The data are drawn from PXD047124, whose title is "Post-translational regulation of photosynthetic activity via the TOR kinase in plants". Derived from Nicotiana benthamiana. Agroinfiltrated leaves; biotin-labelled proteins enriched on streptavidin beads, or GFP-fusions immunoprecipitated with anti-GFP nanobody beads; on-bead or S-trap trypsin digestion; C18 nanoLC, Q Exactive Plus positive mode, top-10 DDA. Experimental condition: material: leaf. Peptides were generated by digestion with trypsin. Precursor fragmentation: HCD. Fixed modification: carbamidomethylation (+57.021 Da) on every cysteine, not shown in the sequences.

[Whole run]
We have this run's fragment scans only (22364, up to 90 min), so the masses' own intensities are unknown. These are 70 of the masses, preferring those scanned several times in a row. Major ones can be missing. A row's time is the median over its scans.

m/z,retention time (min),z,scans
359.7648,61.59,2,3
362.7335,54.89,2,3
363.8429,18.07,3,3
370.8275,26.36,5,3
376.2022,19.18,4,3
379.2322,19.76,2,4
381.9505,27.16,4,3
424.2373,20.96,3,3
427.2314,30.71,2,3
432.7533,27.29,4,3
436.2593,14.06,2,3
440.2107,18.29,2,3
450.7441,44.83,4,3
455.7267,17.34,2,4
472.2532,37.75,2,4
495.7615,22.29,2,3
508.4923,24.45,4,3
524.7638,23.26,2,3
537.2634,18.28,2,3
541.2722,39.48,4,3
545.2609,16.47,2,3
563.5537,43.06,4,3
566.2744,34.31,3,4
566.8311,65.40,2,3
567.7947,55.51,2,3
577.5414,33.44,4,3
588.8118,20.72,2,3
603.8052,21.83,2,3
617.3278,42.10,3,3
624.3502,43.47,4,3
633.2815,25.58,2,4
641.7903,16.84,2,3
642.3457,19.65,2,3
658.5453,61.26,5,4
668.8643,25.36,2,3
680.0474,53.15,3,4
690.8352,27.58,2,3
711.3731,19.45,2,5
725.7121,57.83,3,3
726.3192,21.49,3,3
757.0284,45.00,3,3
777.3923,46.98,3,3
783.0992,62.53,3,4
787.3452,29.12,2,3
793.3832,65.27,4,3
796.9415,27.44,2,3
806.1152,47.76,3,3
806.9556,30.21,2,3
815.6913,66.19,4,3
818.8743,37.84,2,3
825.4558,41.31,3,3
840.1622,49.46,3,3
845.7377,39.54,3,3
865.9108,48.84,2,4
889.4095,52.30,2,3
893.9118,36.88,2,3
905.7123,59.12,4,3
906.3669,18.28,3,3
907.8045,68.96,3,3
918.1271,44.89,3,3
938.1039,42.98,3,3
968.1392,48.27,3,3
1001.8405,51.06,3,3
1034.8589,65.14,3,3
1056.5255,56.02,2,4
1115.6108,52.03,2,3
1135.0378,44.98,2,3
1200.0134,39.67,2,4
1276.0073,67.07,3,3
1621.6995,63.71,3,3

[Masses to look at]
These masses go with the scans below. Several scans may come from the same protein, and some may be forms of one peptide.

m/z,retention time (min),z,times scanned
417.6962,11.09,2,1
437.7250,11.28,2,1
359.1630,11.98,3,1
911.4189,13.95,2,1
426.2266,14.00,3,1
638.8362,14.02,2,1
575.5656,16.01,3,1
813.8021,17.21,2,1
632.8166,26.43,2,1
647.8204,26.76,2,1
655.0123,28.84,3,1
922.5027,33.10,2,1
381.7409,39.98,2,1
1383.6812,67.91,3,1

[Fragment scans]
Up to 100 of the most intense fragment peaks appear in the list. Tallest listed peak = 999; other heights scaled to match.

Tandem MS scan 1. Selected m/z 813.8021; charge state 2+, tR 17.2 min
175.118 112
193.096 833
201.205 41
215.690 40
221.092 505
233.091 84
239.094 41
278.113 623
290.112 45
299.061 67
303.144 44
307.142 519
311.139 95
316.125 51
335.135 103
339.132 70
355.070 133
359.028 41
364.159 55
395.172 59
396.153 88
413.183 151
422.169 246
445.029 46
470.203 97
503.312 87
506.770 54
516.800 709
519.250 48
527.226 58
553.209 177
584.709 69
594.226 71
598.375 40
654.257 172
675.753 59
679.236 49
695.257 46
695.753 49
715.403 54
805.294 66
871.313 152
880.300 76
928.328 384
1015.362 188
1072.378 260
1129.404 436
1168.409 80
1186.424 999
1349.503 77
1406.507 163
Ranking:
1. GYGYGGGSGGCTMDCK | 99%
From: a variant or close relative of Uncharacterized protein LOC104226034 (LOC104226034, A0A1U7WG33, Nicotiana sylvestris)
Explained peaks:
* 307.14 = y2 +CK
* 422.17 = y3 +D
* 553.21 = y4 +M
* 654.26 = y5 +T
* 871.31 = y7 +GC
* 928.33 = y8 +G
* 1015.36 = y9 +S
* 1072.38 = y10 +G
* 1129.40 = y11 +G
* 1186.42 = y12 +G
* 1406.51 = y14 +GY
* 221.09 = b2 +GY
* 278.11 = b3 +G
* 1168.41 = y12-H2O
* 584.71 = y12-H2O++
* 594.23 = b7-H2O
* 193.10 = a2
* 805.29 = precursor-NH3++
* 335.14 = internal GYGG

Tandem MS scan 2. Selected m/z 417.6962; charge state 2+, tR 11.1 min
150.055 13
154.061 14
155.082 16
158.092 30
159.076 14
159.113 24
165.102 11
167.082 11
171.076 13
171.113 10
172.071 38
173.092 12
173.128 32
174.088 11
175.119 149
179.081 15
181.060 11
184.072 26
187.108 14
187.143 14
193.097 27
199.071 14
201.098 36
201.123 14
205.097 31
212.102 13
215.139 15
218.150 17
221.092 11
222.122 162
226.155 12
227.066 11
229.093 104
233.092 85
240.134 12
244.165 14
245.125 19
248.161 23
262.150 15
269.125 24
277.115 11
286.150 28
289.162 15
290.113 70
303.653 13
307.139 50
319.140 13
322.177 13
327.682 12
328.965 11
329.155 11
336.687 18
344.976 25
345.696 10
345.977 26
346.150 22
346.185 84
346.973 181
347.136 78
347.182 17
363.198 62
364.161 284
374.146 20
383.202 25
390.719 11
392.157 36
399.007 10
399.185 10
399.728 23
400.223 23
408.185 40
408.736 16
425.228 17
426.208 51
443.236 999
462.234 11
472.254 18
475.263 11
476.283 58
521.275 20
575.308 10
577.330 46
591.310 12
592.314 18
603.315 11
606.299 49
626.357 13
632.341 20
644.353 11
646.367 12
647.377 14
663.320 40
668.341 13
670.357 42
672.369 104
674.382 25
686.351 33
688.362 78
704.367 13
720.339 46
Ranking:
1. GGGGYPGGGR | 99%
From: Glycine-rich protein-like (LOC107791294, A0A1S3ZWU9, Nicotiana tabacum)
Explained peaks:
* 175.12 = y1 +R
* 289.16 = y3 +GG
* 346.19 = y4 +G
* 443.24 = y5 +P
* 222.12 = y5++
* 606.30 = y6 +Y
* 303.65 = y6++
* 663.32 = y7 +G
* 720.34 = y8 +G
* 172.07 = b3 +GGG
* 229.09 = b4 +G
* 392.16 = b5 +Y
* 158.09 = y1-NH3
* 329.16 = y4-NH3
* 426.21 = y5-NH3
* 154.06 = b3-H2O
* 374.15 = b5-H2O
* 201.10 = a4
* 364.16 = a5
* 155.08 = internal PG
* 193.10 = internal GY-CO
* 212.10 = internal PGG
* 221.09 = internal GY
* 269.13 = internal PGGG

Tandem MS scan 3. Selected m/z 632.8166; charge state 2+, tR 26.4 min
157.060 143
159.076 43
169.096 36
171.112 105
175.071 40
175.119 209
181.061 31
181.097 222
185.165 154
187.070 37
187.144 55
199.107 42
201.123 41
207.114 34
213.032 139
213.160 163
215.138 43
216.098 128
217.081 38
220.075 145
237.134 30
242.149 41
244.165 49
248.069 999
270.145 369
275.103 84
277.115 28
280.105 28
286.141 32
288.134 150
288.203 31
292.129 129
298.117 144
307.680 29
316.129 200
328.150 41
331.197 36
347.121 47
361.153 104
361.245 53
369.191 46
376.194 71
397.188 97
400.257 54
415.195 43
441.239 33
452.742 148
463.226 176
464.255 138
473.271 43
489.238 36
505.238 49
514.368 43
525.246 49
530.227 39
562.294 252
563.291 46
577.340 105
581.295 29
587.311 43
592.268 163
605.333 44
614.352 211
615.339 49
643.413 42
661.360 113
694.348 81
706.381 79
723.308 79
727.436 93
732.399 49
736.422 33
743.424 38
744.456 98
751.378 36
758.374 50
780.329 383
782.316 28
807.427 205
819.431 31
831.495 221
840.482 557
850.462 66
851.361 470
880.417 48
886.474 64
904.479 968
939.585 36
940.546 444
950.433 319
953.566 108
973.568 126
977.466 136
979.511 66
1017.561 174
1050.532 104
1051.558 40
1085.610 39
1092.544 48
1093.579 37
Ranking:
1. SCLPTEIGM[Oxidation]LK | 99%
From: Cell wall hydroxyproline-rich glycoprotein (LOC104212872, A0A1U7V2D2, Nicotiana sylvestris)
Explained peaks:
* 464.26 = y4
* 577.34 = y5 +I
* 706.38 = y6 +E
* 807.43 = y7 +T
* 904.48 = y8 +P
* 452.74 = y8++
* 1017.56 = y9 +L
* 248.07 = b2 +SC
* 361.15 = b3 +L
* 400.26 = y4-CH4SO
* 743.42 = y7-CH4SO
* 840.48 = y8-CH4SO
* 886.47 = y8-H2O
* 953.57 = y9-CH4SO
* 220.08 = a2
* 328.15 = internal PTE

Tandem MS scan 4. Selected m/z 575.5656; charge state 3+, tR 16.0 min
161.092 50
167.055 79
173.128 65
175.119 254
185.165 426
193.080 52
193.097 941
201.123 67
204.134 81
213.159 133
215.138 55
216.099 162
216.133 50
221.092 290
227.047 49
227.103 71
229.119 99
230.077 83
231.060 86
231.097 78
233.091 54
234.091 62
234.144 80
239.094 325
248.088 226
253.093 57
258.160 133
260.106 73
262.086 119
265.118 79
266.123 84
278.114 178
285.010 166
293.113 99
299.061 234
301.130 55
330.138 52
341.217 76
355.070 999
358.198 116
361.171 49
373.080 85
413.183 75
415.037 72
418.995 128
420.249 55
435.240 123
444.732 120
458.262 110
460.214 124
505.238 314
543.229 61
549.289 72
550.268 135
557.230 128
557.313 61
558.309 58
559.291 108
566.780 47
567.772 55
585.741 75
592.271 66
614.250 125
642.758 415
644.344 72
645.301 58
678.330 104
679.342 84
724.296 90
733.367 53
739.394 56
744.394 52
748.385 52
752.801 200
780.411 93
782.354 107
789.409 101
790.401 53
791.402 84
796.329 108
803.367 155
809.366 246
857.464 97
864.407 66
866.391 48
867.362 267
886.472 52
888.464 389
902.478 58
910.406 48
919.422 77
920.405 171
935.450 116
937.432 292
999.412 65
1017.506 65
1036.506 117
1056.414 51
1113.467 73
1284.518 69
Ranking:
1. GYGYGGGGGGCTMDCKK | 99%
From: Uncharacterized protein LOC104226034 (LOC104226034, A0A1U7WG33, Nicotiana sylvestris)
Explained peaks:
* 435.24 = y3 +CKK
* 550.27 = y4 +D
* 782.35 = y6 +TM
* 999.41 = y8 +GC
* 1113.47 = y10 +GG
* 557.23 = y10++
* 585.74 = y11++ +G
* 614.25 = y12++ +G
* 1284.52 = y13 +G
* 642.76 = y13++
* 724.30 = y14++ +Y
* 752.80 = y15++ +G
* 221.09 = b2 +GY
* 278.11 = b3 +G
* 260.11 = b3-H2O
* 193.10 = a2

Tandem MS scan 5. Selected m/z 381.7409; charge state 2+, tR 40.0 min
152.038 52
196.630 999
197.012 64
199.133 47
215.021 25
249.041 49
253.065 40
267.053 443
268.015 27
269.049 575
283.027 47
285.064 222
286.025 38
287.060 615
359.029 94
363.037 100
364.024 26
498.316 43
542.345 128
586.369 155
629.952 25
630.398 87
Ranking: no peptide assigned

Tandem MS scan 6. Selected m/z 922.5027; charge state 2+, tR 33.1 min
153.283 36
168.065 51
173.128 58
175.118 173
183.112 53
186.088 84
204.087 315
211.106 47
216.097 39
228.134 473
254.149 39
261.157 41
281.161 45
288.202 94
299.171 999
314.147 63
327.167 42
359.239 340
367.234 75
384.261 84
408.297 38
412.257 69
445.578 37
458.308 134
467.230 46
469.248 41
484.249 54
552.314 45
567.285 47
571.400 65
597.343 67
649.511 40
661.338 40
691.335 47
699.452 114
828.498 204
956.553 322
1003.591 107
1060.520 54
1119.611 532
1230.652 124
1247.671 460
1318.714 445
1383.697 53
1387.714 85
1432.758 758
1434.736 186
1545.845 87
Ranking:
1. INAINAQYQEQLVALR | 99%
From: Uncharacterized protein LOC104237166 (LOC104237166, A0A1U7XFC0, Nicotiana sylvestris)
Explained peaks:
* 175.12 = y1 +R
* 288.20 = y2 +L
* 359.24 = y3 +A
* 458.31 = y4 +V
* 571.40 = y5 +L
* 699.45 = y6 +Q
* 828.50 = y7 +E
* 956.55 = y8 +Q
* 1119.61 = y9 +Y
* 1247.67 = y10 +Q
* 1318.71 = y11 +A
* 1432.76 = y12 +N
* 1545.85 = y13 +I
* 228.13 = b2 +IN
* 299.17 = b3 +A
* 412.26 = b4 +I
* 597.34 = b6 +NA
* 1230.65 = y10-NH3
* 211.11 = b2-NH3
* 281.16 = b3-H2O
* 384.26 = a4
* 186.09 = internal NA
* 314.15 = internal NAQ

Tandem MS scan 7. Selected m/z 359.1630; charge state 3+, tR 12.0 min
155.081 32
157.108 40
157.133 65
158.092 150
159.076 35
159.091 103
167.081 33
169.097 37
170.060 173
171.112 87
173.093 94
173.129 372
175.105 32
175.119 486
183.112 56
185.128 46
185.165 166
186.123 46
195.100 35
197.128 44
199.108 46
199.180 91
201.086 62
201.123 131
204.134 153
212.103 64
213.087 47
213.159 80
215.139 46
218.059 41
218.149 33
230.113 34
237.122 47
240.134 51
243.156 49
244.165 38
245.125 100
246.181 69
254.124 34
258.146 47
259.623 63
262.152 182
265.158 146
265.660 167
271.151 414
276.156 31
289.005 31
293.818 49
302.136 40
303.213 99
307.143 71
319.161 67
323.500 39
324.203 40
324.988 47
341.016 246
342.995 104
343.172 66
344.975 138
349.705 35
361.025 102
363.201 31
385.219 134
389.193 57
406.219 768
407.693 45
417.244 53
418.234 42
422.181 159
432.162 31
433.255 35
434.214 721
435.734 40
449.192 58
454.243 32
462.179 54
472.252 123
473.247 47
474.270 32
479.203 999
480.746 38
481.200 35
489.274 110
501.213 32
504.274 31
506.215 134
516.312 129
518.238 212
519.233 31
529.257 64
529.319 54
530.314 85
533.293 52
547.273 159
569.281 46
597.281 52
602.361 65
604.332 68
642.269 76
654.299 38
Ranking:
1. RNYYGCSR | 99%
From: Glycine-rich protein-like (LOC107791294, A0A1S3ZWU9, Nicotiana tabacum)
Explained peaks:
* 175.12 = y1 +R
* 262.15 = y2 +S
* 422.18 = y3 +C
* 479.20 = y4 +G
* 642.27 = y5 +Y
* 271.15 = b2 +RN
* 434.21 = b3 +Y
* 597.28 = b4 +Y
* 654.30 = b5 +G
* 157.11 = y1-H2O
* 158.09 = y1-NH3
* 245.13 = y2-NH3
* 462.18 = y4-NH3
* 254.12 = b2-NH3
* 243.16 = a2
* 406.22 = a3
* 569.28 = a4
* 218.06 = internal GC

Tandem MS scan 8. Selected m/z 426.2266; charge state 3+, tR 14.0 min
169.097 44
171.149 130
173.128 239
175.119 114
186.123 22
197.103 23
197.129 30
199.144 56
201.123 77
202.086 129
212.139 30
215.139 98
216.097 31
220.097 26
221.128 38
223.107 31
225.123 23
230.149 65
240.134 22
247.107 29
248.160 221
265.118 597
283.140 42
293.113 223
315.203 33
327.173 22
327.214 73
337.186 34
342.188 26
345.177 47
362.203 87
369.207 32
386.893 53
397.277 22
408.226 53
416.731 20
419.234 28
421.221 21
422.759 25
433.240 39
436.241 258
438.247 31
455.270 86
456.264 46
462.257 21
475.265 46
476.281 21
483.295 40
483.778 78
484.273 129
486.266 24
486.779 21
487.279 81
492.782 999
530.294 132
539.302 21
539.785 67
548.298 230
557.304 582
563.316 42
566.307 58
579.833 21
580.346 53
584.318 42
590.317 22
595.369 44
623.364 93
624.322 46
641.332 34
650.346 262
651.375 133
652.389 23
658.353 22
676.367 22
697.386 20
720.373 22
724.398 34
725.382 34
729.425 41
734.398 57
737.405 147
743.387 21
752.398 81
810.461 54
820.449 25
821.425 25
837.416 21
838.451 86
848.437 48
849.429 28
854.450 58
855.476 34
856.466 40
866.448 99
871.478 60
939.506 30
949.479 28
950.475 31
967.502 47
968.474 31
Ranking:
1. YELGRQPANTK | 99%
From: 40S ribosomal protein S8 (LOC104231794, A0A1U7WX54, Nicotiana sylvestris)
Explained peaks:
* 248.16 = y2 +TK
* 362.20 = y3 +N
* 433.24 = y4 +A
* 530.29 = y5 +P
* 658.35 = y6 +Q
* 871.48 = y8 +GR
* 436.24 = y8++
* 492.78 = y9++ +L
* 557.30 = y10++ +E
* 293.11 = b2 +YE
* 230.15 = y2-H2O
* 345.18 = y3-NH3
* 854.45 = y8-NH3
* 483.78 = y9-H2O++
* 484.27 = y9-NH3++
* 548.30 = y10-H2O++
* 265.12 = a2
* 169.10 = internal PA
* 216.10 = internal NT
* 283.14 = internal PAN
* 327.21 = internal LGR
* 342.19 = internal GRQ
* 455.27 = internal LGRQ

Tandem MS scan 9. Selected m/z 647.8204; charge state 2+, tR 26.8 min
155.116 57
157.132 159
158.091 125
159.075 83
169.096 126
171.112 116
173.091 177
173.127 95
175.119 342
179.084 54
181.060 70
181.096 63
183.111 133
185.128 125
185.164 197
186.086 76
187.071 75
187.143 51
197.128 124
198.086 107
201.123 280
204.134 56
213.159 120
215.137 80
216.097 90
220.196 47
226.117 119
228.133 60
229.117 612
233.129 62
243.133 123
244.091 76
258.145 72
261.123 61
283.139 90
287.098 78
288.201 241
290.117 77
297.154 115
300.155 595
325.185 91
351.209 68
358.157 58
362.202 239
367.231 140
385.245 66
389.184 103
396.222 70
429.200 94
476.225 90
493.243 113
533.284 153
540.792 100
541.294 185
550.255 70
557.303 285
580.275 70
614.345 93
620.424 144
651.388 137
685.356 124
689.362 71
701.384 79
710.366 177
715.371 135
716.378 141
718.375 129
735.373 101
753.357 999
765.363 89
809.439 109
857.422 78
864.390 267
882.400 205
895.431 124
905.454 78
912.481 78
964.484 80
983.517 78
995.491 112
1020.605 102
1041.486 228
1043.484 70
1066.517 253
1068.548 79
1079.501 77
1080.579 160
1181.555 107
Ranking:
1. LDALEPYMSQK | 99%
From: superoxide dismutase (LOC104234557, A0A1U7XHL7, Nicotiana sylvestris)
Explained peaks:
* 362.20 = y3 +SQK
* 493.24 = y4 +M
* 753.36 = y6 +PY
* 882.40 = y7 +E
* 995.49 = y8 +L
* 1066.52 = y9 +A
* 1181.56 = y10 +D
* 229.12 = b2 +LD
* 300.16 = b3 +A
* 258.15 = y2-NH3
* 864.39 = y7-H2O
* 201.12 = a2
* 429.20 = internal DALE

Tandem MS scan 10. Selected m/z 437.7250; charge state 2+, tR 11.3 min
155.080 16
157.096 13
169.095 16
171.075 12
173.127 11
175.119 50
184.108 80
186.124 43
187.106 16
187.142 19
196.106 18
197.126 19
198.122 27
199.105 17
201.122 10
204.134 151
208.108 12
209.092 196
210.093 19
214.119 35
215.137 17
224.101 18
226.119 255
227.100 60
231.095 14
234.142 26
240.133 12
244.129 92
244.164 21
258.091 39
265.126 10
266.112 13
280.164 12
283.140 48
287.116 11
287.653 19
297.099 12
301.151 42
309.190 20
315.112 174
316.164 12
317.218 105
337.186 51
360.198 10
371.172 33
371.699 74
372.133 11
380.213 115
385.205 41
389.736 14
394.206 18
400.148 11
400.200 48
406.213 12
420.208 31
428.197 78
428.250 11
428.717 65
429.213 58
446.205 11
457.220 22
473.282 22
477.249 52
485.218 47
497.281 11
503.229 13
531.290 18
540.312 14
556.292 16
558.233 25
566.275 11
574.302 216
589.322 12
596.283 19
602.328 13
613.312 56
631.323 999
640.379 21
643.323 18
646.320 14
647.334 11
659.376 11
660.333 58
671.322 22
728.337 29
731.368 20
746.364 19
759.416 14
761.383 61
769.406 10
Ranking:
1. DKGPCLGK | 99%
From: Uncharacterized protein LOC104226034 (LOC104226034, A0A1U7WG33, Nicotiana sylvestris)
Explained peaks:
* 204.13 = y2 +GK
* 317.22 = y3 +L
* 477.25 = y4 +C
* 574.30 = y5 +P
* 287.65 = y5++
* 631.32 = y6 +G
* 316.16 = y6++
* 759.42 = y7 +K
* 380.21 = y7++
* 244.13 = b2 +DK
* 301.15 = b3 +G
* 558.23 = b5 +PC
* 671.32 = b6 +L
* 728.34 = b7 +G
* 186.12 = y2-H2O
* 187.11 = y2-NH3
* 371.70 = y7-NH3++
* 226.12 = b2-H2O
* 227.10 = b2-NH3
* 283.14 = b3-H2O
* 643.32 = a6
* 428.72 = precursor-H2O++
* 429.21 = precursor-NH3++
* 155.08 = internal GP
* 258.09 = internal PC
* 315.11 = internal GPC
* 371.17 = internal PCL
* 428.20 = internal GPCL

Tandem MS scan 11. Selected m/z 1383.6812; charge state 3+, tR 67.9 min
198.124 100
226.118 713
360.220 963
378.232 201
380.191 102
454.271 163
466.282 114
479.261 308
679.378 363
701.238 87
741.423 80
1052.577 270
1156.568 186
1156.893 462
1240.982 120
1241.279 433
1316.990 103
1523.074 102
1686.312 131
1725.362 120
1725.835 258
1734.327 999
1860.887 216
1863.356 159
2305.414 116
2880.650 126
Ranking: not identified

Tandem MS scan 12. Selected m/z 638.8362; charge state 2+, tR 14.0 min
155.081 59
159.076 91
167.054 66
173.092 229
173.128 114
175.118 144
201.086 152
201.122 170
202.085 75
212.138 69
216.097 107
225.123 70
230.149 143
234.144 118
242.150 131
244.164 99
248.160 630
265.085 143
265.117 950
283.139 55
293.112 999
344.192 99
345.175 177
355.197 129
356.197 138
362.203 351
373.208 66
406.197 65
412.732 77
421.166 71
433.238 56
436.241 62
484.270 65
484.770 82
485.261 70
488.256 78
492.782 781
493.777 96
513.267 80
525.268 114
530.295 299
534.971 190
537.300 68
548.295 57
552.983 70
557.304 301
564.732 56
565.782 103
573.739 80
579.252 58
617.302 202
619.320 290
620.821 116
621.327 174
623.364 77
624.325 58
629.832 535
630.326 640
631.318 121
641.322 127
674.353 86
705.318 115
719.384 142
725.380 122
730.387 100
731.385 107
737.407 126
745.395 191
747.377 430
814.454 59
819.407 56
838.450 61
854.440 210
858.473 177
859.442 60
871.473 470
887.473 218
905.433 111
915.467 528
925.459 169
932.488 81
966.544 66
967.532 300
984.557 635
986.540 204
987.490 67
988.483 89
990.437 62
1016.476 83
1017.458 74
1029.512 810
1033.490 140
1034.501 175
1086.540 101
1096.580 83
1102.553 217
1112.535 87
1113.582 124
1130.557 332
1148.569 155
The same neutral mass as scan 8, at another charge and at about the same time. The peaks in common include scan 8's y2, y3, y4, y5, y8, y8++, y9++ and y10++.
Ranking:
1. YELGRQPANTK | 99%
From: 40S ribosomal protein S8 (LOC104231794, A0A1U7WX54, Nicotiana sylvestris)
Explained peaks:
* 248.16 = y2 +TK
* 362.20 = y3 +N
* 433.24 = y4 +A
* 530.30 = y5 +P
* 814.45 = y7 +RQ
* 871.47 = y8 +G
* 436.24 = y8++
* 984.56 = y9 +L
* 492.78 = y9++
* 557.30 = y10++ +E
* 293.11 = b2 +YE
* 406.20 = b3 +L
* 619.32 = b5 +GR
* 747.38 = b6 +Q
* 915.47 = b8 +PA
* 1029.51 = b9 +N
* 1130.56 = b10 +T
* 565.78 = b10++
* 230.15 = y2-H2O
* 344.19 = y3-H2O
* 345.18 = y3-NH3
* 513.27 = y5-NH3
* 641.32 = y6-NH3
* 854.44 = y8-NH3
* 966.54 = y9-H2O
* 967.53 = y9-NH3
* 484.27 = y9-NH3++
* 1096.58 = y10-NH3
* 548.30 = y10-H2O++
* 265.12 = a2
* 719.38 = a6
* 887.47 = a8
* 629.83 = precursor-H2O++
* 630.33 = precursor-NH3++
* 216.10 = internal NT
* 283.14 = internal PAN

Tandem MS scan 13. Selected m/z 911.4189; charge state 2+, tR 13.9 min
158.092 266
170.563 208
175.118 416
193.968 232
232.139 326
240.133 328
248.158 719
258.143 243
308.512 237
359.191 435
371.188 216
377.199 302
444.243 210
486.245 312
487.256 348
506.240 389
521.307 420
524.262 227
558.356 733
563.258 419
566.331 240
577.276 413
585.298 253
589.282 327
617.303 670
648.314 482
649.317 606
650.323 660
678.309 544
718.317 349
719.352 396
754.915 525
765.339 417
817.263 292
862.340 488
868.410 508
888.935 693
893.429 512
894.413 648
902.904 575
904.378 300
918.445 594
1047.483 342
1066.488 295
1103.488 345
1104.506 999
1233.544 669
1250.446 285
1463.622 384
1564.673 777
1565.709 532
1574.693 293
Ranking:
1. KETTEEGEGAAAAAEETK | 99%
From: 40S ribosomal protein S8 (LOC104231794, A0A1U7WX54, Nicotiana sylvestris)
Explained peaks:
* 248.16 = y2 +TK
* 377.20 = y3 +E
* 506.24 = y4 +E
* 577.28 = y5 +A
* 648.31 = y6 +A
* 719.35 = y7 +A
* 918.45 = y10 +GAA
* 1047.48 = y11 +E
* 1104.51 = y12 +G
* 1233.54 = y13 +E
* 1463.62 = y15 +TE
* 1564.67 = y16 +T
* 258.14 = b2 +KE
* 359.19 = b3 +T
* 589.28 = b5 +TE
* 718.32 = b6 +E
* 904.38 = b8 +GE
* 1103.49 = b11 +GAA
* 240.13 = b2-H2O
* 902.90 = precursor-NH3++

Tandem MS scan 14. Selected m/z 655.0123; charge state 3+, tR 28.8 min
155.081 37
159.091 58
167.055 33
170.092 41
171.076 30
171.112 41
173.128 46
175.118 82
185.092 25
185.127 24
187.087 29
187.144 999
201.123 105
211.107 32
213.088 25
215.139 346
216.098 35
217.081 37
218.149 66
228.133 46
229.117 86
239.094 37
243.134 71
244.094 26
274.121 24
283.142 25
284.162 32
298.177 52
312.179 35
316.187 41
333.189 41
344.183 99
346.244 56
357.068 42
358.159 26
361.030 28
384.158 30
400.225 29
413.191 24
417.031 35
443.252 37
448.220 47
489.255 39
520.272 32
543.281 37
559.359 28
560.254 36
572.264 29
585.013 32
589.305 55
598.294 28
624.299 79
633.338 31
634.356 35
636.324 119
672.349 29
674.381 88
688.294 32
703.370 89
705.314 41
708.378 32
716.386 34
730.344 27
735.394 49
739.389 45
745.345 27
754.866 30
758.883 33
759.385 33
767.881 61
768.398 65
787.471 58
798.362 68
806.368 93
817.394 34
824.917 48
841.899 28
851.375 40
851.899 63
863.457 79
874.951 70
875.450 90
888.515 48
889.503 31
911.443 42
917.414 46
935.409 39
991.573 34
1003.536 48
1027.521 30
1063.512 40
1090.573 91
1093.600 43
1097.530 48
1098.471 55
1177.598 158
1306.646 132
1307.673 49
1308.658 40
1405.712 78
Ranking:
1. TITLEVESSDTIDNVKAK | 99%
From: Polyubiquitin (UBI11, P0CG85, Nicotiana sylvestris) (or a close relative)
Explained peaks:
* 218.15 = y2 +AK
* 346.24 = y3 +K
* 559.36 = y5 +NV
* 674.38 = y6 +D
* 787.47 = y7 +I
* 888.52 = y8 +T
* 1003.54 = y9 +D
* 1090.57 = y10 +S
* 1177.60 = y11 +S
* 589.31 = y11++
* 1306.65 = y12 +E
* 1405.71 = y13 +V
* 767.88 = y14++ +E
* 874.95 = y16++ +TL
* 215.14 = b2 +TI
* 316.19 = b3 +T
* 201.12 = y2-NH3
* 758.88 = y14-H2O++
* 298.18 = b3-H2O
* 187.14 = a2
* 211.11 = internal EV-H2O
* 217.08 = internal ES
* 229.12 = internal EV
* 243.13 = internal LE
* 344.18 = internal TLE
* 358.16 = internal EVE
* 443.25 = internal TLEV
* 759.39 = y14-H2O++ 13C
* 875.45 = y16++ 13C

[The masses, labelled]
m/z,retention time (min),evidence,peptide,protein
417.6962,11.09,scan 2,GGGGYPGGGR,Glycine-rich protein-like (A0A1S3ZWU9)
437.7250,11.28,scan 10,DKGPCLGK,Uncharacterized protein LOC104226034 (A0A1U7WG33)
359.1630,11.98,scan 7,RNYYGCSR,Glycine-rich protein-like (A0A1S3ZWU9)
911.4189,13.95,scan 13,KETTEEGEGAAAAAEETK,40S ribosomal protein S8 (A0A1U7WX54)
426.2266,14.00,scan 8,YELGRQPANTK,40S ribosomal protein S8 (A0A1U7WX54)
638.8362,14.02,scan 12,YELGRQPANTK,40S ribosomal protein S8 (A0A1U7WX54)
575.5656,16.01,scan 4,GYGYGGGGGGCTMDCKK,Uncharacterized protein LOC104226034 (A0A1U7WG33)
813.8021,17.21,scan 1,GYGYGGGSGGCTMDCK,a variant or close relative of Uncharacterized protein LOC104226034 (A0A1U7WG33)
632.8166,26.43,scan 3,SCLPTEIGM[Oxidation]LK,Cell wall hydroxyproline-rich glycoprotein (A0A1U7V2D2)
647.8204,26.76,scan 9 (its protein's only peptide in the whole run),LDALEPYMSQK,superoxide dismutase (A0A1U7XHL7) (rests on one peptide)
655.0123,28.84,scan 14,TITLEVESSDTIDNVKAK,UBI11 (or a close relative)
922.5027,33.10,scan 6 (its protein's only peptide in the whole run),INAINAQYQEQLVALR,Uncharacterized protein LOC104237166 (A0A1U7XFC0) (rests on one peptide)
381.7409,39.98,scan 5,unassigned,-
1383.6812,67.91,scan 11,unassigned,-

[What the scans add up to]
- Scans 1, 4 and 10: 3 peptides of Uncharacterized protein LOC104226034 (LOC104226034, A0A1U7WG33, Nicotiana sylvestris) or of its close relatives.
- Scans 2 and 7: 2 peptides of Glycine-rich protein-like (LOC107791294, A0A1S3ZWU9, Nicotiana tabacum). These scans cover residues 78-87 and 111-118 of its 137 residues.
- Scans 8, 12 and 13: 2 peptides of 40S ribosomal protein S8 (LOC104231794, A0A1U7WX54, Nicotiana sylvestris). These scans cover residues 27-37 and 132-149 of its 224 residues.